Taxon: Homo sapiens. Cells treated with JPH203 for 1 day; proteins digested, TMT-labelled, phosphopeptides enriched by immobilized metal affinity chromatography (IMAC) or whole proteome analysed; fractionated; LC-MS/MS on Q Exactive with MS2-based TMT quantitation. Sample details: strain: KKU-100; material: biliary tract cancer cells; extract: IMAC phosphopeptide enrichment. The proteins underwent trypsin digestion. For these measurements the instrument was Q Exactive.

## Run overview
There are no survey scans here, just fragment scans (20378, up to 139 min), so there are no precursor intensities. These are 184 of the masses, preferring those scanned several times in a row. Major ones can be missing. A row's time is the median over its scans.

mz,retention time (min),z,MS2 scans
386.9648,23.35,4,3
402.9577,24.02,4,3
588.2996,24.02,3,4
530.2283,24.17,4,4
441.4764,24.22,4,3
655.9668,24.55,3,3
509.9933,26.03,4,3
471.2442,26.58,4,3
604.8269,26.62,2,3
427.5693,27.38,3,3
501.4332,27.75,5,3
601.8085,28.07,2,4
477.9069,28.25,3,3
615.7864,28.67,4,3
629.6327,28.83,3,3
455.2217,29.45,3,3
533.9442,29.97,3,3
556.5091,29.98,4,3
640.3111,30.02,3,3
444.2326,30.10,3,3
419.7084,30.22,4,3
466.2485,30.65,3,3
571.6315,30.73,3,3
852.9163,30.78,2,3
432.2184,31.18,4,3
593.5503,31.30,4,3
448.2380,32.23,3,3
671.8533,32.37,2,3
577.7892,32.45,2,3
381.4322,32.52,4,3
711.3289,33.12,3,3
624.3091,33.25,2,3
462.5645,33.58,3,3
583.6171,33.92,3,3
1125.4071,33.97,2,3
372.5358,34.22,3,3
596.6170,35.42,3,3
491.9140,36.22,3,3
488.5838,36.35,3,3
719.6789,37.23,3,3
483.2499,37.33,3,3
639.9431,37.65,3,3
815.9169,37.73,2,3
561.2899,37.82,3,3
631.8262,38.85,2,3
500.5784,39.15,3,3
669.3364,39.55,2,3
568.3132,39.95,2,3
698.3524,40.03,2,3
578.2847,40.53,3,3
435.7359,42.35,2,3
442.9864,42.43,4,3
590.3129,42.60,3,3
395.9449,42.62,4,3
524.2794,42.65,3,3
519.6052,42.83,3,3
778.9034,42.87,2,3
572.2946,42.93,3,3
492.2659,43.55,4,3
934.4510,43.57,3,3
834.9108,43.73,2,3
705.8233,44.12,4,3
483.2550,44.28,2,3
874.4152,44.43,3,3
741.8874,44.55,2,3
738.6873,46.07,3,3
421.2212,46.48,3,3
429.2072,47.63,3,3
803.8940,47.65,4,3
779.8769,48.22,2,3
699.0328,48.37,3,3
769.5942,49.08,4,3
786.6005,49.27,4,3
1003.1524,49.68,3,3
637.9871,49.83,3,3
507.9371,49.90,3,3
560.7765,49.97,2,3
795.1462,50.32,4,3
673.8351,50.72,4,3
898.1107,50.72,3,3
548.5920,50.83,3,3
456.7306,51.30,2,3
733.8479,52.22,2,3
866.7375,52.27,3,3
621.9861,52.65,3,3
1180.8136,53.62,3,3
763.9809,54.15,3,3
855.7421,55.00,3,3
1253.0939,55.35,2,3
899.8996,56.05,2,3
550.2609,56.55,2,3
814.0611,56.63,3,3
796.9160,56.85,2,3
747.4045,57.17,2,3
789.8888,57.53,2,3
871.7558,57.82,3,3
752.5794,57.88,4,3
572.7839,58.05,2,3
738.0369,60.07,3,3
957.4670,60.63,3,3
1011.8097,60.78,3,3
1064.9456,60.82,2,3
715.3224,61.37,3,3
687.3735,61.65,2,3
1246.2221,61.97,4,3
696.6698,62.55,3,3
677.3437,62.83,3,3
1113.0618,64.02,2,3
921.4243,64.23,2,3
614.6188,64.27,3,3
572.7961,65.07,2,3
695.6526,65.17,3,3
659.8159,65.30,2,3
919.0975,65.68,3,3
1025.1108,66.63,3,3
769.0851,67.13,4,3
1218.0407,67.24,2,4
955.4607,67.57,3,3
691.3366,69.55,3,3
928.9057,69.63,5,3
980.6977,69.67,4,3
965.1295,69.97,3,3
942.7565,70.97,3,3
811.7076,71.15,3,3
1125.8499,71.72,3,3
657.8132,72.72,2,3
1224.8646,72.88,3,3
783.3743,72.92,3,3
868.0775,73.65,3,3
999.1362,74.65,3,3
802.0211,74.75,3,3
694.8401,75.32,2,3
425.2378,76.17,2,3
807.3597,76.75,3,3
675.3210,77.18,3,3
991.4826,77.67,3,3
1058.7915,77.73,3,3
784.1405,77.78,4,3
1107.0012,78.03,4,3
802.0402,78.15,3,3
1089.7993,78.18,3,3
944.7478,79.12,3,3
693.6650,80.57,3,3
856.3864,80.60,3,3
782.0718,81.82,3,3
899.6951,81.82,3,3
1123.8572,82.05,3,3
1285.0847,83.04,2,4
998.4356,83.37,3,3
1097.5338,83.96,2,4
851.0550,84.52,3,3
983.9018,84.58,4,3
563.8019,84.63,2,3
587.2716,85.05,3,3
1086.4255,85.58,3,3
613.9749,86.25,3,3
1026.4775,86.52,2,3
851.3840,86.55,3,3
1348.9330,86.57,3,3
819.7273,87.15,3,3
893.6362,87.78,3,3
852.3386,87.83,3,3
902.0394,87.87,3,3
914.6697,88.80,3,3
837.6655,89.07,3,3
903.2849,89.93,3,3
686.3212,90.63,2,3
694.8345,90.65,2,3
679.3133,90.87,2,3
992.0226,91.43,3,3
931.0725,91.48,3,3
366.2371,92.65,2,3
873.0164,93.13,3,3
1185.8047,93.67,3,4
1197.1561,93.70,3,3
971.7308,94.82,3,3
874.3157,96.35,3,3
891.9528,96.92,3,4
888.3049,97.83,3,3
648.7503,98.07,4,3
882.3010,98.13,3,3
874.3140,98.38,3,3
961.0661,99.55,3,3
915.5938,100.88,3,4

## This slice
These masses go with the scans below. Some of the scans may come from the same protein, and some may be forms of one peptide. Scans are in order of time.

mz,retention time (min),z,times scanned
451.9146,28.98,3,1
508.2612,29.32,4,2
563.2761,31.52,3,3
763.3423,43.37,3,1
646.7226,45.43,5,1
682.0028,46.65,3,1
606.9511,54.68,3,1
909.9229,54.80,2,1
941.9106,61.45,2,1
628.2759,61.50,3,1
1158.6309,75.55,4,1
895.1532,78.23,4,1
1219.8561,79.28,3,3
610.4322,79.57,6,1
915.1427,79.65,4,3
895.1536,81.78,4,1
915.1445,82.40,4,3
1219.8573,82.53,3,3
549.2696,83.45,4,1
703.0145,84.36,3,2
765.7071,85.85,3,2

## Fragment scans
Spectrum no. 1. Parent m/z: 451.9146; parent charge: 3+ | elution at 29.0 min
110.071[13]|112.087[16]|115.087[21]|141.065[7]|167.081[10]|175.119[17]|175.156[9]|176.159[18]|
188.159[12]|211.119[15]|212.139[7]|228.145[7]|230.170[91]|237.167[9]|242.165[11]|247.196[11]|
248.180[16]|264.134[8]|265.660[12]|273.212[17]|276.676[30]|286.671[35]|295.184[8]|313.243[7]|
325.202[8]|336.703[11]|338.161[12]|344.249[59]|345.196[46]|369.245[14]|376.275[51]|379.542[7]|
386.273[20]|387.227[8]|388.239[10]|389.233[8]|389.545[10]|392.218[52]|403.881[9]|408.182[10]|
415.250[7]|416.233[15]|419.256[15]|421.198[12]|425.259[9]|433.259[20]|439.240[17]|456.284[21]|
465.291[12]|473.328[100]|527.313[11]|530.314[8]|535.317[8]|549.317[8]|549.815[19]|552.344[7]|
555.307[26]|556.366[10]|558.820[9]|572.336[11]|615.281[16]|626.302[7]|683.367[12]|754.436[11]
Annotation: {"112.087": "imm R-NH3", "230.170": "cleaved tag", "237.167": "y(2)^2", "286.671": "b(3)^2", "345.196": "b(1)", "376.275": "y(1)", "388.239": "a(2)", "392.218": "b(5)-H3PO4^2", "416.233": "b(2)", "419.256": "prec-H3PO4^3", "456.284": "y(6)-H3PO4^2", "473.328": "y(2)", "555.307": "b(3)-NH3", "556.366": "y(3)-H3PO4", "572.336": "b(3)", "683.367": "b(4)-NH3"}
Shortlist:
1) [TMT6plex]-DARQT[Phospho]PK[TMT6plex] 0.99

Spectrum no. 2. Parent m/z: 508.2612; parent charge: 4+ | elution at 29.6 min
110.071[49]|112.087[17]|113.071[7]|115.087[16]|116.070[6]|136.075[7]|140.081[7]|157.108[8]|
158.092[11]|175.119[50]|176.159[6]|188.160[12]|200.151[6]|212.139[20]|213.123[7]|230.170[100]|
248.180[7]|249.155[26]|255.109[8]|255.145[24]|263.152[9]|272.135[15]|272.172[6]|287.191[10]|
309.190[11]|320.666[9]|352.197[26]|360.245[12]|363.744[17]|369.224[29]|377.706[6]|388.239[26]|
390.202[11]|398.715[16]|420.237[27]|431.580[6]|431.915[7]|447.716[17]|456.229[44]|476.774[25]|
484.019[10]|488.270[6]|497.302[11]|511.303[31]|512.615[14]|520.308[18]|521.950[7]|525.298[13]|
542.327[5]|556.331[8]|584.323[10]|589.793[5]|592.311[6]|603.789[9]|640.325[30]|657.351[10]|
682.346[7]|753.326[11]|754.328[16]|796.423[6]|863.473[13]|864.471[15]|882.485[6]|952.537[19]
Annotation: {"110.071": "imm H", "112.087": "imm R-NH3", "157.108": "y(1)-H2O", "158.092": "y(1)-NH3", "175.119": "y(1)", "230.170": "cleaved tag", "255.145": "y(2)-NH3", "263.152": "b(3)^2", "272.135": "internal-DR", "272.172": "y(2)", "287.191": "b(1)", "320.666": "b(4)^2", "352.197": "y(3)-NH3", "360.245": "a(2)", "363.744": "y(4)^2", "369.224": "y(3)", "388.239": "b(2)", "390.202": "b(5)-NH3^2", "398.715": "b(5)^2", "447.716": "b(6)-NH3^2", "456.229": "b(6)^2", "497.302": "a(3)", "511.303": "y(7)-H3PO4^2", "525.298": "b(3)", "603.789": "b(9)-H3PO4^2", "640.325": "b(4)", "796.423": "b(5)"}
Shortlist:
1) [TMT6plex]-GTHDRDPS[Phospho]EK[TMT6plex]PPR 0.99

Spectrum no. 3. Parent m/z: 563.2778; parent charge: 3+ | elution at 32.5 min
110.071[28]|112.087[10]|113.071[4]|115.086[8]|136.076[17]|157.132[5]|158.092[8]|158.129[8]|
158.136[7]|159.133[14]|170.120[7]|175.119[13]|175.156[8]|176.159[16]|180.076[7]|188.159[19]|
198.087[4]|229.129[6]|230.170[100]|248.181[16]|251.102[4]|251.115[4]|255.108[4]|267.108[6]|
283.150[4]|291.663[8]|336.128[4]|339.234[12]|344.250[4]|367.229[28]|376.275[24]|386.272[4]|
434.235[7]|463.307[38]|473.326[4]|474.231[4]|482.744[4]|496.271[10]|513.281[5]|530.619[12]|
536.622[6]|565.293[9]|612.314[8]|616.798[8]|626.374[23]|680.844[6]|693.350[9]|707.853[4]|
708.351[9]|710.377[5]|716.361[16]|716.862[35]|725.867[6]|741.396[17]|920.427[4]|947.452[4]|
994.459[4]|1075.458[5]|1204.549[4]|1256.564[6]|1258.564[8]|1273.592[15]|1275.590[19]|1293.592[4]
Annotation: {"110.071": "imm H", "112.087": "imm R-NH3", "136.076": "imm Y", "230.170": "cleaved tag", "283.150": "b(3)-H3PO4^2", "339.234": "a(1)", "367.229": "b(1)", "376.275": "y(1)", "463.307": "y(2)", "482.744": "b(6)-H3PO4^2", "496.271": "b(2)", "513.281": "y(6)^2", "530.619": "prec-H3PO4^3", "565.293": "b(3)-H3PO4", "612.314": "y(8)-H3PO4^2", "626.374": "y(3)", "693.350": "b(4)-H3PO4", "741.396": "y(4)"}
Shortlist:
1) [TMT6plex]-HES[Phospho]QRDYSK[TMT6plex] 0.99

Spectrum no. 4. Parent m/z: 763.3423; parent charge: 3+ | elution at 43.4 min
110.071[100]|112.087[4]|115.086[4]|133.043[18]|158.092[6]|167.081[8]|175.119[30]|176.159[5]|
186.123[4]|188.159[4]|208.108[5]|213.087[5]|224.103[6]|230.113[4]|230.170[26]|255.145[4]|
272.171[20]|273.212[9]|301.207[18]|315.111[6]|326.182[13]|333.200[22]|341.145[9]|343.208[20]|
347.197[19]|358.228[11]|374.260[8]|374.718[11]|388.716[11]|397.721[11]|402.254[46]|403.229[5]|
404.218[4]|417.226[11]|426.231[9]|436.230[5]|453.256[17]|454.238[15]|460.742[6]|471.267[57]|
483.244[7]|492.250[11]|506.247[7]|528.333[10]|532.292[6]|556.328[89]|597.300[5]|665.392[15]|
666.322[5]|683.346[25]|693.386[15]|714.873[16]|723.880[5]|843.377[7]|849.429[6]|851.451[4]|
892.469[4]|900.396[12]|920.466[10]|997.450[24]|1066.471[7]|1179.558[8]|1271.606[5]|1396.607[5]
Annotation: {"110.071": "imm H", "112.087": "imm R-NH3", "133.043": "imm C(cam)", "158.092": "y(1)-NH3", "175.119": "y(1)", "213.087": "internal-PD", "230.170": "cleaved tag", "273.212": "a(1)", "301.207": "b(1)", "315.111": "internal-PGC[Carbamidomethyl]", "326.182": "y(3)-NH3", "341.145": "internal-PDQ", "343.208": "y(3)", "347.197": "b(5)^2", "374.260": "a(2)", "388.716": "b(6)-H2O^2", "397.721": "b(6)^2", "402.254": "b(2)", "417.226": "b(7)-H2O^2", "426.231": "b(7)^2", "453.256": "y(4)-H2O", "454.238": "y(4)-NH3", "471.267": "y(4)", "506.247": "b(8)^2", "528.333": "a(4)", "556.328": "b(4)", "597.300": "b(10)-H3PO4^2", "665.392": "a(5)", "666.322": "y(6)-NH3", "683.346": "y(6)", "693.386": "b(5)", "843.377": "y(7)", "851.451": "b(7)", "900.396": "y(8)", "997.450": "y(9)", "1066.471": "y(10)-H3PO4", "1179.558": "y(11)-H3PO4", "1396.607": "y(13)-H3PO4"}
Shortlist:
1) [TMT6plex]-ATPGHTGC[Carbamidomethyl]LS[Phospho]PGC[Carbamidomethyl]PDQPAR 0.98

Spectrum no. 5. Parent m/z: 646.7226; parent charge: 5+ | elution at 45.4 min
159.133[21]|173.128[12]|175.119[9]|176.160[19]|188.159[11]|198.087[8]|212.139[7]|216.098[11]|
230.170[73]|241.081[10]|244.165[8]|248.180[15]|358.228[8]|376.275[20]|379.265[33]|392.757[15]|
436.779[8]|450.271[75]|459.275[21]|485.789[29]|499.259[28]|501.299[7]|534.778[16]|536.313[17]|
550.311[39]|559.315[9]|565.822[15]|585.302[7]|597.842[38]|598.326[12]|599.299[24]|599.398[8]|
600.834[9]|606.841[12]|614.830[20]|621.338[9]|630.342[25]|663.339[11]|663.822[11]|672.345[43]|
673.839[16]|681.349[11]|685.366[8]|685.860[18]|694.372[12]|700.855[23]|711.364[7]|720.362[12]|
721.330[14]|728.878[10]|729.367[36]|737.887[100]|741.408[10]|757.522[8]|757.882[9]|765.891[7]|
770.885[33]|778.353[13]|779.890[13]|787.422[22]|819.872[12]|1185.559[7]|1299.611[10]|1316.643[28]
Annotation: nothing assigned
Shortlist: not identified

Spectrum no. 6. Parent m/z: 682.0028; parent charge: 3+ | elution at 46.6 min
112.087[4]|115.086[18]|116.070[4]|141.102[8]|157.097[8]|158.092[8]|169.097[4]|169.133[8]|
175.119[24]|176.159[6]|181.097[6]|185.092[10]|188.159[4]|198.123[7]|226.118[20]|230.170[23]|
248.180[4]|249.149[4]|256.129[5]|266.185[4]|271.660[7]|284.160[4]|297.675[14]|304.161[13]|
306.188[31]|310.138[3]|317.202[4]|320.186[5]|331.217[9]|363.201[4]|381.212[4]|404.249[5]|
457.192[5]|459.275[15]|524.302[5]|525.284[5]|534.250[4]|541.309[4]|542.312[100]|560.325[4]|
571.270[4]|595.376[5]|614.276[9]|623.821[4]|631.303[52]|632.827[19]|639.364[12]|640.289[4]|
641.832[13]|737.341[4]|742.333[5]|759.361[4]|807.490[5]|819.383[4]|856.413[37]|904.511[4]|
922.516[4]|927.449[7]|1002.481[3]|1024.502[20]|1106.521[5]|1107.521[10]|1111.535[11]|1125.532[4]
Annotation: {"112.087": "imm R-NH3", "141.102": "internal-PA-CO", "157.097": "internal-SP-CO", "158.092": "y(1)-NH3", "169.097": "internal-PA", "175.119": "y(1)", "185.092": "internal-SP", "198.123": "internal-PQ-CO", "226.118": "internal-PQ", "230.170": "cleaved tag", "256.129": "internal-SPA", "284.160": "internal-PVS", "304.161": "y(2)", "331.217": "b(1)", "381.212": "internal-PPVS", "457.192": "internal-PTEE", "459.275": "b(2)", "534.250": "y(4)", "542.312": "b(3)-H3PO4", "614.276": "y(5)-NH3", "631.303": "y(5)", "639.364": "b(4)-H3PO4", "640.289": "b(3)", "737.341": "b(4)", "742.333": "y(6)-NH3", "759.361": "y(6)", "856.413": "y(7)", "922.516": "b(7)-H3PO4", "927.449": "y(8)", "1002.481": "b(7)-H2O", "1024.502": "y(9)", "1111.535": "y(10)"}
Shortlist:
1) [TMT6plex]-TQT[Phospho]PPVSPAPQPTEER 0.99

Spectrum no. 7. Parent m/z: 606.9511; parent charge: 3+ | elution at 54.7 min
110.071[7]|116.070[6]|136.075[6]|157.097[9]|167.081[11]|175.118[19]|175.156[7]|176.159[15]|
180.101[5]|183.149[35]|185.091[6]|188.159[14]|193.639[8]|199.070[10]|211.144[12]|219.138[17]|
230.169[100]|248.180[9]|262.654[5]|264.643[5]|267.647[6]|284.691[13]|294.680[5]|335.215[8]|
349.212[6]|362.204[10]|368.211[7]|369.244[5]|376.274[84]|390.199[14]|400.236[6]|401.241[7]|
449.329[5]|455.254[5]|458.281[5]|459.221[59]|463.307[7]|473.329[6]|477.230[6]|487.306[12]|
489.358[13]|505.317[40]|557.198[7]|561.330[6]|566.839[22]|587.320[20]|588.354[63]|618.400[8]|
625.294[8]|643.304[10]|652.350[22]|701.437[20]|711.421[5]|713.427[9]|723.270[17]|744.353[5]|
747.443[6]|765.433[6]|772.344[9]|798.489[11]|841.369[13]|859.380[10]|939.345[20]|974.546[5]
Annotation: {"230.169": "cleaved tag", "362.204": "a(1)", "376.274": "y(1)", "390.199": "b(1)", "459.221": "b(2)-H3PO4", "487.306": "y(2)-H2O", "505.317": "y(2)", "557.198": "b(2)", "588.354": "y(3)-CH4SO", "643.304": "b(4)-H3PO4", "652.350": "y(3)", "701.437": "y(4)-CH4SO", "723.270": "b(4)-H2O", "765.433": "y(4)", "772.344": "b(5)-H3PO4", "798.489": "y(5)-CH4SO", "859.380": "b(6)-H3PO4", "939.345": "b(6)-H2O"}
Shortlist:
1) [TMT6plex]-C[Carbamidomethyl]S[Phospho]PSESPLM[Oxidation]EK[TMT6plex] 0.98

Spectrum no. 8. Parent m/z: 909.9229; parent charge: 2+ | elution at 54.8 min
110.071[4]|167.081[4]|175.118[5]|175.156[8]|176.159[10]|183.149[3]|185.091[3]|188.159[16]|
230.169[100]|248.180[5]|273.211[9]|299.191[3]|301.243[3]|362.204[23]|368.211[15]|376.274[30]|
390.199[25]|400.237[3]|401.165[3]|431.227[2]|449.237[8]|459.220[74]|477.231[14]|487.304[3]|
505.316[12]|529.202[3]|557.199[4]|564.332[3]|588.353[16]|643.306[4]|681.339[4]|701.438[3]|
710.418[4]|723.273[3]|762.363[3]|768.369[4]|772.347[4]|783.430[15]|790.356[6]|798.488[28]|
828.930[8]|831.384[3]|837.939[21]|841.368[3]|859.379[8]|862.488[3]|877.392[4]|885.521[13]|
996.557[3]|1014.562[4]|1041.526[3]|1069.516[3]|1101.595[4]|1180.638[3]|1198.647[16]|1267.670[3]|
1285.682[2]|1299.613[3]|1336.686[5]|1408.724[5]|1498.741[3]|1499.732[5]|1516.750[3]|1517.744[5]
Same neutral mass as scan 7, in a different charge state and at about the same time. A modification may sit on another residue here, which would move the fragments between the two sites. The peaks in common include that scan's b(1), y(1) and y(2).
Annotation: {"230.169": "cleaved tag", "362.204": "a(1)", "376.274": "y(1)", "390.199": "b(1)", "401.165": "internal-SPSE", "449.237": "a(2)", "459.220": "b(2)-H2O", "477.231": "b(2)", "487.304": "y(2)-H2O", "505.316": "y(2)", "588.353": "y(3)-CH4SO", "643.306": "b(4)-H2O", "701.438": "y(4)-CH4SO", "762.363": "a(5)", "772.347": "b(5)-H2O", "790.356": "b(5)", "798.488": "y(5)-CH4SO", "859.379": "b(6)-H3PO4", "862.488": "y(5)", "1069.516": "b(8)-H3PO4"}
Shortlist:
1) [TMT6plex]-C[Carbamidomethyl]SPSES[Phospho]PLM[Oxidation]EK[TMT6plex] 0.80
2) [TMT6plex]-C[Carbamidomethyl]S[Phospho]PSESPLM[Oxidation]EK[TMT6plex] 0.20
Positional isomers that this scan does not fully resolve.

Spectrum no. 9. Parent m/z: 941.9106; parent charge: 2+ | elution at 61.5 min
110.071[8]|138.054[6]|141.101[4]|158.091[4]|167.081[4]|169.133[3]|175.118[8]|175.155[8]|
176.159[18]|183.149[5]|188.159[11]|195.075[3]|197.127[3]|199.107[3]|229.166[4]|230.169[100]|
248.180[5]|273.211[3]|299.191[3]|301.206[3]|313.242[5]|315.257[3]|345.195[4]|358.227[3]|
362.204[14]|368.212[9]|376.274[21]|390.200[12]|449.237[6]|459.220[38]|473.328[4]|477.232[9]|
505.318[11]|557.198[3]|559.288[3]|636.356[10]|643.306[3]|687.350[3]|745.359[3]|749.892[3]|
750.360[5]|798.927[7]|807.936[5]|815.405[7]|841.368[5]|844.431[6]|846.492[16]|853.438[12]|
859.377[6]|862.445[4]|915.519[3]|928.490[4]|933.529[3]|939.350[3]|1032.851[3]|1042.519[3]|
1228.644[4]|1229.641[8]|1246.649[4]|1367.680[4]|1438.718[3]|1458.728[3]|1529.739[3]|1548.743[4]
Relative to scan 7, the neutral mass is about 63.98 Da heavier. The peaks in common include scan 7's b(1), b(2), y(1) and y(2).
Annotation: {"230.169": "cleaved tag", "362.204": "a(1)", "376.274": "y(1)", "390.200": "b(1)", "459.220": "b(2)-H3PO4", "505.318": "y(2)", "557.198": "b(2)", "636.356": "y(3)", "643.306": "b(4)-H3PO4", "846.492": "y(5)", "915.519": "y(6)-H3PO4", "939.350": "b(6)-H3PO4", "1228.644": "y(9)-H3PO4"}
Shortlist:
1) [TMT6plex]-C[Carbamidomethyl]S[Phospho]PSES[Phospho]PLMEK[TMT6plex] 0.95

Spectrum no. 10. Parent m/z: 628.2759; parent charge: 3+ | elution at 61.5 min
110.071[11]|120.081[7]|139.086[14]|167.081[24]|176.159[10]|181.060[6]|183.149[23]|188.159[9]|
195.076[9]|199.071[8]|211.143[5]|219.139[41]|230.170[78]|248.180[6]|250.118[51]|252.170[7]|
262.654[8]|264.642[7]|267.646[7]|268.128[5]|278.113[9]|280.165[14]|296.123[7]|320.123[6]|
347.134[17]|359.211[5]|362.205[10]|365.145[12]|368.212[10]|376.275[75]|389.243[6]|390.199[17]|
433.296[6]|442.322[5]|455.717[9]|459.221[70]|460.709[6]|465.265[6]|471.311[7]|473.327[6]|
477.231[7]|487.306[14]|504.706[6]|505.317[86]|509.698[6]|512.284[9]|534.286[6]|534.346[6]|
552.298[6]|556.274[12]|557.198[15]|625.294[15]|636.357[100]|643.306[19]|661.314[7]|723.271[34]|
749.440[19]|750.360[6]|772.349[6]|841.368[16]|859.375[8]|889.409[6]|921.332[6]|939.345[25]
The same neutral mass as scan 9, at another charge and at about the same time. Recurring here: that scan's b(1), b(2), y(1), y(2) and y(3).
Annotation: {"183.149": "internal-PL-CO", "211.143": "internal-PL", "230.170": "cleaved tag", "362.205": "a(1)", "376.275": "y(1)", "390.199": "b(1)", "459.221": "b(2)-H3PO4", "487.306": "y(2)-H2O", "505.317": "y(2)", "556.274": "b(3)-H3PO4", "557.198": "b(2)", "636.357": "y(3)", "643.306": "b(4)-H3PO4", "723.271": "b(4)-H2O", "749.440": "y(4)", "772.349": "b(5)-H3PO4", "939.345": "b(6)-H3PO4"}
Shortlist:
1) [TMT6plex]-C[Carbamidomethyl]S[Phospho]PSES[Phospho]PLMEK[TMT6plex] 0.99

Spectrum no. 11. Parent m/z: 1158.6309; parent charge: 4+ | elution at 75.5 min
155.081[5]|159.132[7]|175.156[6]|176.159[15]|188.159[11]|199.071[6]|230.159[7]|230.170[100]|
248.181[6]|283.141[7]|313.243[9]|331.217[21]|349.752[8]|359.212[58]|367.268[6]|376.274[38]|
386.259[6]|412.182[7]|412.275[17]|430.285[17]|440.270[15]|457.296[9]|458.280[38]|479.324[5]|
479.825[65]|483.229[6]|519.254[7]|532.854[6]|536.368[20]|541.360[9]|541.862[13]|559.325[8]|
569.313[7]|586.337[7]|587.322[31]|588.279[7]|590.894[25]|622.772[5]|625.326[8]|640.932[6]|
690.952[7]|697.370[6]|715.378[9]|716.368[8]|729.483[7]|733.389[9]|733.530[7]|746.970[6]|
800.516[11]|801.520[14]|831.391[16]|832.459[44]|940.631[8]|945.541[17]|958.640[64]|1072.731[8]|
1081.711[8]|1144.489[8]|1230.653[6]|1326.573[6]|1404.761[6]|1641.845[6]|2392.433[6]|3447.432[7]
Annotation: nothing assigned
Shortlist: no reliable match

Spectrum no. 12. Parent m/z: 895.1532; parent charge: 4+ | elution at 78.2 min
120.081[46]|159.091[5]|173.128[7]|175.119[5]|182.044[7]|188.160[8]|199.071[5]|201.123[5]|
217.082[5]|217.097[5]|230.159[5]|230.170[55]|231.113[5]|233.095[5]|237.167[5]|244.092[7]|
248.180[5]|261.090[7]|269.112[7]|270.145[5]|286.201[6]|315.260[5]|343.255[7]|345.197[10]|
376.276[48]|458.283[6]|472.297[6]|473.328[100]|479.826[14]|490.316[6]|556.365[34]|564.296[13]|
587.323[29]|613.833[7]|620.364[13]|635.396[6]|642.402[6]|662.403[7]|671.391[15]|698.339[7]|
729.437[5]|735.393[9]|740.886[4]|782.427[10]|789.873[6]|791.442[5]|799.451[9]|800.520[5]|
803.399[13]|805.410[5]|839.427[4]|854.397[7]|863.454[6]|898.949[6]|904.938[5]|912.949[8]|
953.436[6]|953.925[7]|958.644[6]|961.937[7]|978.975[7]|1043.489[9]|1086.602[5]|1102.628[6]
Annotation: {"120.081": "imm F", "173.128": "internal-SL-CO", "199.071": "internal-SE-H2O", "201.123": "internal-SL", "217.082": "internal-SE", "230.170": "cleaved tag", "233.095": "internal-EM-CO", "237.167": "y(2)^2", "244.092": "internal-QD", "261.090": "internal-EM", "315.260": "a(1)", "343.255": "b(1)", "376.276": "y(1)", "472.297": "b(2)", "473.328": "y(2)", "556.365": "y(3)-CH4SO", "564.296": "b(8)-H3PO4^2", "587.323": "b(3)", "613.833": "b(9)-H3PO4^2", "620.364": "y(3)", "671.391": "y(4)-CH4SO", "698.339": "b(10)^2", "735.393": "y(4)", "789.873": "b(12)-H3PO4^2", "799.451": "y(5)-CH4SO", "803.399": "b(5)", "863.454": "y(5)", "961.937": "b(15)-H3PO4^2", "1086.602": "y(8)-CH4SO"}
Shortlist:
1) [TMT6plex]-LEDSEVRS[Phospho]VAS[Phospho]NQSEMEFSSLQDM[Oxidation]PK[TMT6plex] 0.85
2) [TMT6plex]-LEDSEVRS[Phospho]VASNQS[Phospho]EMEFSSLQDM[Oxidation]PK[TMT6plex] 0.05
Positional isomers that this scan does not fully resolve.

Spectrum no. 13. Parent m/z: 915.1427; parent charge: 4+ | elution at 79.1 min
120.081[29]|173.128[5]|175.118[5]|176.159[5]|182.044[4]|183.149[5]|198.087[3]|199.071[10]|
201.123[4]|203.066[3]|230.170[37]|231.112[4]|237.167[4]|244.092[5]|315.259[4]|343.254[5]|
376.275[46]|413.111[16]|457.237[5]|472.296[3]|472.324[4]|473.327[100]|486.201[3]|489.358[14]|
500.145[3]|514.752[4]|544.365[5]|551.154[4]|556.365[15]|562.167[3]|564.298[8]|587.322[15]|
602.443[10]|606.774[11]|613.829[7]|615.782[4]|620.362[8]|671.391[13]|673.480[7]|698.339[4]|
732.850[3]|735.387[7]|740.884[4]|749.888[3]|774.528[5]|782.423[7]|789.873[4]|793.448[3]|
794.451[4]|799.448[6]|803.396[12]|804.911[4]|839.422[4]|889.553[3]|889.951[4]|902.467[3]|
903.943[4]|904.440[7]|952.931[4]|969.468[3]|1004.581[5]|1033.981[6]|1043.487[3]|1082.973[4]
Annotation: {"120.081": "imm F", "203.066": "internal-DS", "230.170": "cleaved tag", "237.167": "y(2)^2", "244.092": "internal-QD", "315.259": "a(1)", "343.254": "b(1)", "376.275": "y(1)", "472.296": "b(2)", "473.327": "y(2)", "556.365": "y(3)-CH4SO", "564.298": "b(8)-H3PO4^2", "587.322": "b(3)", "606.774": "y(8)-H2O^2", "613.829": "b(9)-H3PO4^2", "615.782": "y(8)^2", "620.362": "y(3)", "671.391": "y(4)-CH4SO", "698.339": "b(10)^2", "732.850": "b(11)-H3PO4^2", "735.387": "y(4)", "789.873": "b(12)-H3PO4^2", "799.448": "y(5)-CH4SO", "803.396": "b(5)", "902.467": "b(6)"}
Shortlist:
1) [TMT6plex]-LEDSEVRS[Phospho]VAS[Phospho]NQSEMEFSS[Phospho]LQDM[Oxidation]PK[TMT6plex] 0.35
2) [TMT6plex]-LEDSEVRS[Phospho]VAS[Phospho]NQSEMEFS[Phospho]SLQDM[Oxidation]PK[TMT6plex] 0.25
3) [TMT6plex]-LEDSEVRS[Phospho]VAS[Phospho]NQS[Phospho]EMEFSSLQDM[Oxidation]PK[TMT6plex] 0.20
4) [TMT6plex]-LEDSEVRS[Phospho]VASNQSEMEFS[Phospho]S[Phospho]LQDM[Oxidation]PK[TMT6plex] 0.05
Positional isomers that this scan does not fully resolve.

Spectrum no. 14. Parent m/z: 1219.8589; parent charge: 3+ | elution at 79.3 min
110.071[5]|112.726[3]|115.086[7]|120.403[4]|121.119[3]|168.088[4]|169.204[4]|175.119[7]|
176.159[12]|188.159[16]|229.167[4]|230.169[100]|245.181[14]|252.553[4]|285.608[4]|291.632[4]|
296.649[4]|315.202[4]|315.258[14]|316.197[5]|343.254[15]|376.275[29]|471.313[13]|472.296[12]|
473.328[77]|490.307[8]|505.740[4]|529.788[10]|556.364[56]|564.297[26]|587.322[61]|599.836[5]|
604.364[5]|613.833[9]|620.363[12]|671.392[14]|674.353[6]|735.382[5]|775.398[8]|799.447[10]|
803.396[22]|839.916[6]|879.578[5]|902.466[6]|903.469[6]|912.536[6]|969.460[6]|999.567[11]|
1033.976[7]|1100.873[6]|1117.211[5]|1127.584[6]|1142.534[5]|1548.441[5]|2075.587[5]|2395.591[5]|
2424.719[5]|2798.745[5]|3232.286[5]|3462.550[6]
Annotation: {"230.169": "cleaved tag", "315.258": "a(1)", "343.254": "b(1)", "376.275": "y(1)", "472.296": "b(2)", "473.328": "y(2)", "529.788": "b(7)^2", "556.364": "y(3)-CH4SO", "564.297": "b(8)-H3PO4^2", "587.322": "b(3)", "613.833": "b(9)-H3PO4^2", "620.363": "y(3)", "671.392": "y(4)-CH4SO", "674.353": "b(4)", "775.398": "a(5)", "799.447": "y(5)-CH4SO", "803.396": "b(5)", "902.466": "b(6)", "903.469": "b(6)+i", "912.536": "y(6)-CH4SO", "1127.584": "b(8)-H3PO4"}
Shortlist:
1) [TMT6plex]-LEDSEVRS[Phospho]VAS[Phospho]NQSEMEFSS[Phospho]LQDM[Oxidation]PK[TMT6plex] 0.20
2) [TMT6plex]-LEDSEVRS[Phospho]VASNQSEMEFS[Phospho]S[Phospho]LQDM[Oxidation]PK[TMT6plex] 0.20
3) [TMT6plex]-LEDSEVRS[Phospho]VASNQS[Phospho]EMEFSS[Phospho]LQDM[Oxidation]PK[TMT6plex] 0.20
4) [TMT6plex]-LEDSEVRS[Phospho]VAS[Phospho]NQSEMEFS[Phospho]SLQDM[Oxidation]PK[TMT6plex] 0.15
Positional isomers that this scan does not fully resolve.

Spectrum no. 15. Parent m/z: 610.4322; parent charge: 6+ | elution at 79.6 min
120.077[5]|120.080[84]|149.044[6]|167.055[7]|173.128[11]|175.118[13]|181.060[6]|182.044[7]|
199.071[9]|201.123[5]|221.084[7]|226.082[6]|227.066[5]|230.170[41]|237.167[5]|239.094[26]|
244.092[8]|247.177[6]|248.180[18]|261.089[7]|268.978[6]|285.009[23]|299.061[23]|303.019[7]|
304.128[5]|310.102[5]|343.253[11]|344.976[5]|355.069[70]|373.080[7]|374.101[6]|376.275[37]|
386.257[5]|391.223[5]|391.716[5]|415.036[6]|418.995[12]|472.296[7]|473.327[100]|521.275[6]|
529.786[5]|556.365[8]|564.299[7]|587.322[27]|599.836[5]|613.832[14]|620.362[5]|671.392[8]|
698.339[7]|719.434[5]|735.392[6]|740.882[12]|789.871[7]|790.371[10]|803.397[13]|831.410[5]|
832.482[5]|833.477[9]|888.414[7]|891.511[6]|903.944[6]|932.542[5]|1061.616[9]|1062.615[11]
Annotation: {"120.080": "imm F", "173.128": "internal-SL-CO", "201.123": "internal-SL", "230.170": "cleaved tag", "237.167": "y(2)^2", "244.092": "internal-QD", "261.089": "internal-EM", "343.253": "b(1)", "376.275": "y(1)", "472.296": "b(2)", "473.327": "y(2)", "521.275": "b(7)-NH3^2", "529.786": "b(7)^2", "556.365": "y(3)-CH4SO", "564.299": "b(8)-H3PO4^2", "587.322": "b(3)", "613.832": "b(9)-H3PO4^2", "620.362": "y(3)", "671.392": "y(4)-CH4SO", "698.339": "b(10)^2", "735.392": "y(4)", "789.871": "b(12)-H3PO4^2", "790.371": "b(12)-H3PO4^2+i", "803.397": "b(5)"}
Shortlist:
1) [TMT6plex]-LEDSEVRS[Phospho]VAS[Phospho]NQS[Phospho]EMEFSSLQDM[Oxidation]PK[TMT6plex] 0.35
2) [TMT6plex]-LEDSEVRS[Phospho]VAS[Phospho]NQSEMEFS[Phospho]SLQDM[Oxidation]PK[TMT6plex] 0.30
3) [TMT6plex]-LEDSEVRS[Phospho]VAS[Phospho]NQSEMEFSS[Phospho]LQDM[Oxidation]PK[TMT6plex] 0.25
Positional isomers that this scan does not fully resolve.

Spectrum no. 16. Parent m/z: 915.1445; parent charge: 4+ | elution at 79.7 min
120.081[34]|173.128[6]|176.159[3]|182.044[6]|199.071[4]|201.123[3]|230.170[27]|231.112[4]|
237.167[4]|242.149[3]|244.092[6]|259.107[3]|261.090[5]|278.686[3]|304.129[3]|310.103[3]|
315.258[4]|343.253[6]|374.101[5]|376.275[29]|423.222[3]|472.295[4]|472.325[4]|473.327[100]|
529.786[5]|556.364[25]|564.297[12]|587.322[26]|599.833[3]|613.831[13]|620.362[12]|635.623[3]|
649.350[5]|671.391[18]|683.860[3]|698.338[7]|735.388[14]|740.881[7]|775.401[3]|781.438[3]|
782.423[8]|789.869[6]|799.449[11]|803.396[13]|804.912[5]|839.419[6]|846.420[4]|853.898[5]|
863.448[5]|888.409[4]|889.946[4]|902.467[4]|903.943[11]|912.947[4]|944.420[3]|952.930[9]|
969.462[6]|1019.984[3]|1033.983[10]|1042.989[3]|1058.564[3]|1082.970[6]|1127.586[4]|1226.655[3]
Annotation: {"120.081": "imm F", "173.128": "internal-SL-CO", "201.123": "internal-SL", "230.170": "cleaved tag", "237.167": "y(2)^2", "242.149": "internal-LQ", "244.092": "internal-QD", "261.090": "internal-EM", "315.258": "a(1)", "343.253": "b(1)", "376.275": "y(1)", "423.222": "y(5)-H2O^2", "472.295": "b(2)", "473.327": "y(2)", "529.786": "b(7)^2", "556.364": "y(3)-CH4SO", "564.297": "b(8)-H3PO4^2", "587.322": "b(3)", "613.831": "b(9)-H3PO4^2", "620.362": "y(3)", "649.350": "b(10)-H3PO4^2", "671.391": "y(4)-CH4SO", "698.338": "b(10)^2", "735.388": "y(4)", "775.401": "a(5)", "789.869": "b(12)-H3PO4^2", "799.449": "y(5)-CH4SO", "803.396": "b(5)", "846.420": "y(5)-NH3", "853.898": "b(13)-H3PO4^2", "863.448": "y(5)", "902.467": "b(6)", "1058.564": "b(7)", "1127.586": "b(8)-H3PO4", "1226.655": "b(9)-H3PO4"}
Shortlist:
1) [TMT6plex]-LEDSEVRS[Phospho]VAS[Phospho]NQSEMEFS[Phospho]SLQDM[Oxidation]PK[TMT6plex] 0.40
2) [TMT6plex]-LEDSEVRS[Phospho]VAS[Phospho]NQSEMEFSS[Phospho]LQDM[Oxidation]PK[TMT6plex] 0.30
3) [TMT6plex]-LEDSEVRS[Phospho]VAS[Phospho]NQS[Phospho]EMEFSSLQDM[Oxidation]PK[TMT6plex] 0.25
Positional isomers that this scan does not fully resolve.

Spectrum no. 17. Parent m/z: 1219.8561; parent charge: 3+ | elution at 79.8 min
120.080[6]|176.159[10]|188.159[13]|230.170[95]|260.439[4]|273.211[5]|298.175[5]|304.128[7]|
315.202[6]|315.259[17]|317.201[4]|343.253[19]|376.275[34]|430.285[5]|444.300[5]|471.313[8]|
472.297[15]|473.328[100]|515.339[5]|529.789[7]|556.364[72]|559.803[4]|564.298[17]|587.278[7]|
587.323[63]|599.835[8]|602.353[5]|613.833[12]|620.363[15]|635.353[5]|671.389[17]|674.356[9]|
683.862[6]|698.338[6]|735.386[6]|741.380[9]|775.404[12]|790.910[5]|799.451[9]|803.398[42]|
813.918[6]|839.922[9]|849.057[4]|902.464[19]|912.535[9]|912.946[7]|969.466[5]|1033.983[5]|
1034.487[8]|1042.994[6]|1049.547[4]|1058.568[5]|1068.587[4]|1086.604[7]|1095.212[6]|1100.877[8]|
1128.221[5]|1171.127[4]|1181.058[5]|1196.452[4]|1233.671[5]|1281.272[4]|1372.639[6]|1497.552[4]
Annotation: {"120.080": "imm F", "230.170": "cleaved tag", "315.259": "a(1)", "343.253": "b(1)", "376.275": "y(1)", "444.300": "a(2)", "472.297": "b(2)", "473.328": "y(2)", "529.789": "b(7)^2", "556.364": "y(3)-CH4SO", "564.298": "b(8)-H3PO4^2", "587.323": "b(3)", "602.353": "y(3)-H2O", "613.833": "b(9)-H3PO4^2", "620.363": "y(3)", "671.389": "y(4)-CH4SO", "674.356": "b(4)", "698.338": "b(10)^2", "735.386": "y(4)", "775.404": "a(5)", "799.451": "y(5)-CH4SO", "803.398": "b(5)", "813.918": "b(13)-H3PO4^2", "902.464": "b(6)", "912.535": "y(6)-CH4SO", "1058.568": "b(7)"}
Shortlist:
1) [TMT6plex]-LEDSEVRS[Phospho]VASNQSEMEFS[Phospho]S[Phospho]LQDM[Oxidation]PK[TMT6plex] 0.40
2) [TMT6plex]-LEDSEVRS[Phospho]VASNQS[Phospho]EMEFS[Phospho]SLQDM[Oxidation]PK[TMT6plex] 0.25
3) [TMT6plex]-LEDSEVRS[Phospho]VASNQS[Phospho]EMEFSS[Phospho]LQDM[Oxidation]PK[TMT6plex] 0.25
Positional isomers that this scan does not fully resolve.

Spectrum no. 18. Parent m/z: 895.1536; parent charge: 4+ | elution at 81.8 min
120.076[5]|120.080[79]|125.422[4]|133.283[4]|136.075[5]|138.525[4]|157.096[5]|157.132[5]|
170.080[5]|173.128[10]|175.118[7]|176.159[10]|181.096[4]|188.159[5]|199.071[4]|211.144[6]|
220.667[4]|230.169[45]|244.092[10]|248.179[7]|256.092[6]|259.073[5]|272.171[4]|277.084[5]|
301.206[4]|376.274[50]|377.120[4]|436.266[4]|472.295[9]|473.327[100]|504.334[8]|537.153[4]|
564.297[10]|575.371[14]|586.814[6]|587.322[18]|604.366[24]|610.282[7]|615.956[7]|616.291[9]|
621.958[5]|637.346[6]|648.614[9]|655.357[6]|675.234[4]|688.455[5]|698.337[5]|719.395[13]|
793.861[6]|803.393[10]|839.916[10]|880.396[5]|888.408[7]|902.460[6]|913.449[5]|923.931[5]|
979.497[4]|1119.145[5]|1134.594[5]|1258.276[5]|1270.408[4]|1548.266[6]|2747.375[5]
Annotation: {"120.080": "imm F", "230.169": "cleaved tag", "244.092": "internal-QD", "259.073": "internal-EM[Oxidation]-H2O", "277.084": "internal-EM[Oxidation]", "376.274": "y(1)", "472.295": "b(2)", "473.327": "y(2)", "564.297": "b(8)-H3PO4^2", "587.322": "b(3)", "604.366": "y(3)", "698.337": "b(10)^2", "719.395": "y(4)", "803.393": "b(5)", "902.460": "b(6)", "1134.594": "y(8)"}
Shortlist:
1) [TMT6plex]-LEDSEVRS[Phospho]VASNQS[Phospho]EM[Oxidation]EFSSLQDMPK[TMT6plex] 0.40
2) [TMT6plex]-LEDSEVRS[Phospho]VAS[Phospho]NQSEM[Oxidation]EFSSLQDMPK[TMT6plex] 0.40
Positional isomers that this scan does not fully resolve.

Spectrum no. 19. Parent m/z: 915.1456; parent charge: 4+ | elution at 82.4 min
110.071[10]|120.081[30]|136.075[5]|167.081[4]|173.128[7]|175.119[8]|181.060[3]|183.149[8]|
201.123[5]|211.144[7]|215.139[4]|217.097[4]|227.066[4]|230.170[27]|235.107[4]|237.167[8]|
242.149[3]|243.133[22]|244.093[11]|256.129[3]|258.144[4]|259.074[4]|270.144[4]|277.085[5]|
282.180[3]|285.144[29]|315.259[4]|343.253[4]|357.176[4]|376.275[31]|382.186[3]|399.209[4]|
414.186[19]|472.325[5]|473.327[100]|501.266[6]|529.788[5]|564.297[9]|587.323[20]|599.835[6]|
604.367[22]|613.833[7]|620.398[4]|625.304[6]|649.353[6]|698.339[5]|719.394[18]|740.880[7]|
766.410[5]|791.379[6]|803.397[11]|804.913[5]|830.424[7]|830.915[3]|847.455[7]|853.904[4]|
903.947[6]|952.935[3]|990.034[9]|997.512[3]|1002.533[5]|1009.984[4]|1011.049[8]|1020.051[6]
Annotation: {"120.081": "imm F", "173.128": "internal-SL-CO", "201.123": "internal-SL", "230.170": "cleaved tag", "237.167": "y(2)^2", "242.149": "internal-LQ", "244.093": "internal-QD", "259.074": "internal-EM[Oxidation]-H2O", "277.085": "internal-EM[Oxidation]", "315.259": "a(1)", "343.253": "b(1)", "357.176": "internal-LQD", "376.275": "y(1)", "473.327": "y(2)", "529.788": "b(7)^2", "564.297": "b(8)-H3PO4^2", "587.323": "b(3)", "604.367": "y(3)", "613.833": "b(9)-H3PO4^2", "649.353": "b(10)-H3PO4^2", "698.339": "b(10)^2", "719.394": "y(4)", "803.397": "b(5)", "830.424": "y(5)-NH3", "847.455": "y(5)", "853.904": "b(13)-H3PO4^2"}
Shortlist:
1) [TMT6plex]-LEDSEVRS[Phospho]VAS[Phospho]NQSEM[Oxidation]EFS[Phospho]SLQDMPK[TMT6plex] 0.25
2) [TMT6plex]-LEDSEVRS[Phospho]VAS[Phospho]NQS[Phospho]EM[Oxidation]EFSSLQDMPK[TMT6plex] 0.25
3) [TMT6plex]-LEDSEVRS[Phospho]VAS[Phospho]NQSEM[Oxidation]EFSS[Phospho]LQDMPK[TMT6plex] 0.20
4) [TMT6plex]-LEDSEVRS[Phospho]VASNQS[Phospho]EM[Oxidation]EFS[Phospho]SLQDMPK[TMT6plex] 0.10
Positional isomers that this scan does not fully resolve.

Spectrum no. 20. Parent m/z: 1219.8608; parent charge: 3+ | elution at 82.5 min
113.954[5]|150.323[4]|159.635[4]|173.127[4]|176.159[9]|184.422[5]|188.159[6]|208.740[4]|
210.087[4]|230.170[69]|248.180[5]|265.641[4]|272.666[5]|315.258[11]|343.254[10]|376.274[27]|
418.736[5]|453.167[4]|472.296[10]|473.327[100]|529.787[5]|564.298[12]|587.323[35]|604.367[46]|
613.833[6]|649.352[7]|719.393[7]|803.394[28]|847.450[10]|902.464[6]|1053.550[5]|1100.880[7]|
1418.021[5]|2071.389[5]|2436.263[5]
Annotation: {"230.170": "cleaved tag", "315.258": "a(1)", "343.254": "b(1)", "376.274": "y(1)", "472.296": "b(2)", "473.327": "y(2)", "529.787": "b(7)^2", "564.298": "b(8)-H3PO4^2", "587.323": "b(3)", "604.367": "y(3)", "613.833": "b(9)-H3PO4^2", "649.352": "b(10)-H3PO4^2", "719.393": "y(4)", "803.394": "b(5)", "847.450": "y(5)", "902.464": "b(6)"}
Shortlist:
1) [TMT6plex]-LEDSEVRS[Phospho]VASNQSEM[Oxidation]EFS[Phospho]S[Phospho]LQDMPK[TMT6plex] 0.25
2) [TMT6plex]-LEDSEVRS[Phospho]VASNQS[Phospho]EM[Oxidation]EFSS[Phospho]LQDMPK[TMT6plex] 0.20
3) [TMT6plex]-LEDSEVRS[Phospho]VASNQS[Phospho]EM[Oxidation]EFS[Phospho]SLQDMPK[TMT6plex] 0.20
4) [TMT6plex]-LEDSEVRS[Phospho]VAS[Phospho]NQSEM[Oxidation]EFSS[Phospho]LQDMPK[TMT6plex] 0.15
Positional isomers that this scan does not fully resolve.

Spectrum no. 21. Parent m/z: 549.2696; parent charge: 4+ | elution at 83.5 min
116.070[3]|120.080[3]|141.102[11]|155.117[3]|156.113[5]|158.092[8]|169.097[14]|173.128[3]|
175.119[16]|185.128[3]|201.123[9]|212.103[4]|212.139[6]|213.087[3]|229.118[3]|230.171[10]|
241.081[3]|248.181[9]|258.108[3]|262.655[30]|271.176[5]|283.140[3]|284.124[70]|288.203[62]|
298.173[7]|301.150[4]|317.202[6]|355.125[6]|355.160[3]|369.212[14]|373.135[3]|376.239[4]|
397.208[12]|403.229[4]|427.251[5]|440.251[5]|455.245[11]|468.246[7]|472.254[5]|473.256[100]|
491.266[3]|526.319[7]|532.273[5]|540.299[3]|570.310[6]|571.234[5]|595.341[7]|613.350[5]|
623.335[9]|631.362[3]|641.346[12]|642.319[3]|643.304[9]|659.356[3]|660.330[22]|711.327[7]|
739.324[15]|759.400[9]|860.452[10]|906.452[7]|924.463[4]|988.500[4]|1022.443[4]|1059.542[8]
Annotation: {"141.102": "internal-PA-CO", "158.092": "y(1)-NH3", "169.097": "internal-PA", "173.128": "internal-TV-CO", "175.119": "y(1)", "185.128": "internal-IA", "201.123": "internal-TV", "229.118": "internal-DI", "230.171": "cleaved tag", "258.108": "internal-QE", "271.176": "y(2)-NH3", "283.140": "internal-AQT-H2O", "284.124": "internal-PAD", "288.203": "y(2)", "301.150": "internal-AQT", "317.202": "b(1)", "355.125": "internal-QED-H2O", "355.160": "internal-APAD", "373.135": "internal-QED", "376.239": "a(2)", "397.208": "internal-PADI", "403.229": "y(3)", "468.246": "internal-PADIA", "473.256": "b(3)-H3PO4", "532.273": "y(4)", "570.310": "b(4)-H3PO4", "571.234": "b(3)", "641.346": "b(5)-H3PO4", "642.319": "y(5)-H2O", "643.304": "y(5)-NH3", "660.330": "y(5)", "711.327": "a(5)", "739.324": "b(5)", "759.400": "y(6)", "860.452": "y(7)", "924.463": "b(8)-H3PO4", "988.500": "y(8)", "1022.443": "b(8)", "1059.542": "y(9)"}
Shortlist:
1) [TMT6plex]-SSS[Phospho]PAPADIAQTVQEDLR 0.65
2) [TMT6plex]-SS[Phospho]SPAPADIAQTVQEDLR 0.35
Positional isomers that this scan does not fully resolve.

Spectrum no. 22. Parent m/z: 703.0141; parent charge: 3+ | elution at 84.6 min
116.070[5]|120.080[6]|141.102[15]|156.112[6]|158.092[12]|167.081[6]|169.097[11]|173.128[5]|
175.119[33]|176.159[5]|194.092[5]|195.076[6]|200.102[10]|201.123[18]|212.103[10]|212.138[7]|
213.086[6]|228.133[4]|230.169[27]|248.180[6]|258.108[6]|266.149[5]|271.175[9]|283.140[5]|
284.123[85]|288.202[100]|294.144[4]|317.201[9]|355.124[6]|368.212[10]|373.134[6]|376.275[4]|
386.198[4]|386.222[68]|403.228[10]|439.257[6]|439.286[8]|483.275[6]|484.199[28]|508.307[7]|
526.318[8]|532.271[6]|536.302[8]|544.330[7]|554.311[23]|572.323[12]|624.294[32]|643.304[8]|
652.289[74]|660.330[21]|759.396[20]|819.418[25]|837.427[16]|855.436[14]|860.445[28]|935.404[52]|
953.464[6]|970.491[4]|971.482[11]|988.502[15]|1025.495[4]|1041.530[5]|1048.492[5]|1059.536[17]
Annotation: {"141.102": "internal-PA-CO", "158.092": "y(1)-NH3", "169.097": "internal-PA", "173.128": "internal-TV-CO", "175.119": "y(1)", "200.102": "internal-AQ", "201.123": "internal-TV", "228.133": "internal-VQ", "230.169": "cleaved tag", "258.108": "internal-QE", "266.149": "internal-PAP", "271.175": "y(2)-NH3", "284.123": "internal-PAD", "288.202": "y(2)", "317.201": "b(1)", "355.124": "internal-QED-H2O", "373.134": "internal-QED", "386.198": "y(3)-NH3", "386.222": "b(2)-H3PO4", "403.228": "y(3)", "483.275": "b(3)-H3PO4", "484.199": "b(2)", "532.271": "y(4)", "554.311": "b(4)-H3PO4", "624.294": "a(4)", "643.304": "y(5)-NH3", "652.289": "b(4)", "660.330": "y(5)", "759.396": "y(6)", "837.427": "b(7)-H3PO4", "860.445": "y(7)", "935.404": "b(7)", "970.491": "y(8)-H2O", "971.482": "y(8)-NH3", "988.502": "y(8)", "1041.530": "y(9)-H2O", "1048.492": "b(8)", "1059.536": "y(9)"}
Shortlist:
1) [TMT6plex]-SS[Phospho]PAPADIAQTVQEDLR 0.98

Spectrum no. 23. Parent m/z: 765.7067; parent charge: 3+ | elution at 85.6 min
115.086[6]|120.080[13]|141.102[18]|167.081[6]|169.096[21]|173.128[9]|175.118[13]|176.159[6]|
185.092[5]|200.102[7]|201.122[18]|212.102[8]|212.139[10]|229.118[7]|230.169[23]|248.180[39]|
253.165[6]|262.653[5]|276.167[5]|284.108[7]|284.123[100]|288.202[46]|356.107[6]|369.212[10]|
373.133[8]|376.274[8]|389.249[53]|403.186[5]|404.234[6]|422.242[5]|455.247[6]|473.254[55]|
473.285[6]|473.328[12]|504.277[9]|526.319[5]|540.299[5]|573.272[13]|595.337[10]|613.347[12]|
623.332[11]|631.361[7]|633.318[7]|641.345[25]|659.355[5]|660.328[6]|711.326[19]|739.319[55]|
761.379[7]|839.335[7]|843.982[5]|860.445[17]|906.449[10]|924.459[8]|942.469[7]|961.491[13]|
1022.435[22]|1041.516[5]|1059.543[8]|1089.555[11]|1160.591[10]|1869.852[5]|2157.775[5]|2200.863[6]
Annotation: {"230.169": "cleaved tag", "276.167": "y(2)", "284.123": "internal-PAD", "373.133": "internal-QED", "389.249": "y(3)", "404.234": "b(2)", "473.254": "b(3)-H3PO4", "504.277": "y(4)", "633.318": "y(5)", "641.345": "b(5)-H3PO4", "711.326": "a(5)", "739.319": "b(5)", "761.379": "y(6)", "860.445": "y(7)", "924.459": "b(8)-H3PO4", "961.491": "y(8)", "1022.435": "b(8)", "1089.555": "y(9)", "1160.591": "y(10)"}
Shortlist:
1) [TMT6plex]-SSS[Phospho]PAPADIAQTVQEDLRT 0.98

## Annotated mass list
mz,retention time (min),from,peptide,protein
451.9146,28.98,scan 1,[TMT6plex]-DARQT[Phospho]PK[TMT6plex],RSL1D1
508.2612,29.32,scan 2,[TMT6plex]-GTHDRDPS[Phospho]EK[TMT6plex]PPR,ZNF622
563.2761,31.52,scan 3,[TMT6plex]-HES[Phospho]QRDYSK[TMT6plex],CTTN
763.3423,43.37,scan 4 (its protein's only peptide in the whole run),[TMT6plex]-ATPGHTGC[Carbamidomethyl]LS[Phospho]PGC[Carbamidomethyl]PDQPAR,PIDD1 (rests on one peptide)
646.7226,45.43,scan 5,unassigned,-
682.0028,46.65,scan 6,[TMT6plex]-TQT[Phospho]PPVSPAPQPTEER,CTTN
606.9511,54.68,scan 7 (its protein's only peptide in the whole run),[TMT6plex]-C[Carbamidomethyl]S[Phospho]PSESPLM[Oxidation]EK[TMT6plex],SLC20A1 (rests on one peptide)
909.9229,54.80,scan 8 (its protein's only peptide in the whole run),[TMT6plex]-C[Carbamidomethyl]SPSES[Phospho]PLM[Oxidation]EK[TMT6plex] (site uncertain),SLC20A1 (rests on one peptide)
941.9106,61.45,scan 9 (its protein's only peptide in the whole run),[TMT6plex]-C[Carbamidomethyl]S[Phospho]PSES[Phospho]PLMEK[TMT6plex],SLC20A1 (rests on one peptide)
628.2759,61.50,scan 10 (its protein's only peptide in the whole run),[TMT6plex]-C[Carbamidomethyl]S[Phospho]PSES[Phospho]PLMEK[TMT6plex],SLC20A1 (rests on one peptide)
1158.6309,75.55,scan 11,unassigned,-
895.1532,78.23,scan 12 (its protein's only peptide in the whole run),[TMT6plex]-LEDSEVRS[Phospho]VAS[Phospho]NQSEMEFSSLQDM[Oxidation]PK[TMT6plex] (site uncertain),CCAR2 (rests on one peptide)
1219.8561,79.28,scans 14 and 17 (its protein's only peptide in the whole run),[TMT6plex]-LEDSEVRS[Phospho]VASNQSEMEFS[Phospho]S[Phospho]LQDM[Oxidation]PK[TMT6plex] (site uncertain),CCAR2 (rests on one peptide)
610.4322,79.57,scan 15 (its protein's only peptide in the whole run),[TMT6plex]-LEDSEVRS[Phospho]VAS[Phospho]NQS[Phospho]EMEFSSLQDM[Oxidation]PK[TMT6plex] (site uncertain),CCAR2 (rests on one peptide)
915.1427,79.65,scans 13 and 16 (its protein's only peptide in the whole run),[TMT6plex]-LEDSEVRS[Phospho]VAS[Phospho]NQSEMEFS[Phospho]SLQDM[Oxidation]PK[TMT6plex] (site uncertain),CCAR2 (rests on one peptide)
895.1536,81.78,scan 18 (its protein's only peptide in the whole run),[TMT6plex]-LEDSEVRS[Phospho]VASNQS[Phospho]EM[Oxidation]EFSSLQDMPK[TMT6plex] (site uncertain),CCAR2 (rests on one peptide)
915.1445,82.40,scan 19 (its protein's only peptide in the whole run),[TMT6plex]-LEDSEVRS[Phospho]VAS[Phospho]NQSEM[Oxidation]EFS[Phospho]SLQDMPK[TMT6plex] (only a guess),"CCAR2, if the peptide is right (rests on one peptide)"
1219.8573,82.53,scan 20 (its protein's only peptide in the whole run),[TMT6plex]-LEDSEVRS[Phospho]VASNQSEM[Oxidation]EFS[Phospho]S[Phospho]LQDMPK[TMT6plex] (only a guess),"CCAR2, if the peptide is right (rests on one peptide)"
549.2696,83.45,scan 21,[TMT6plex]-SSS[Phospho]PAPADIAQTVQEDLR (site uncertain),G3BP1
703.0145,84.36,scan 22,[TMT6plex]-SS[Phospho]PAPADIAQTVQEDLR,G3BP1
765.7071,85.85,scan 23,[TMT6plex]-SSS[Phospho]PAPADIAQTVQEDLRT,G3BP1

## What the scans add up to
- Scans 3 and 6: 2 peptides of Src substrate cortactin (CTTN, Q14247). These scans cover residues 185-193 and 399-414 of its 550 residues.
- Scans 21, 22 and 23: 3 peptides of Ras GTPase-activating protein-binding protein 1 (G3BP1, Q13283). These scans cover residues 230-248 of its 466 residues.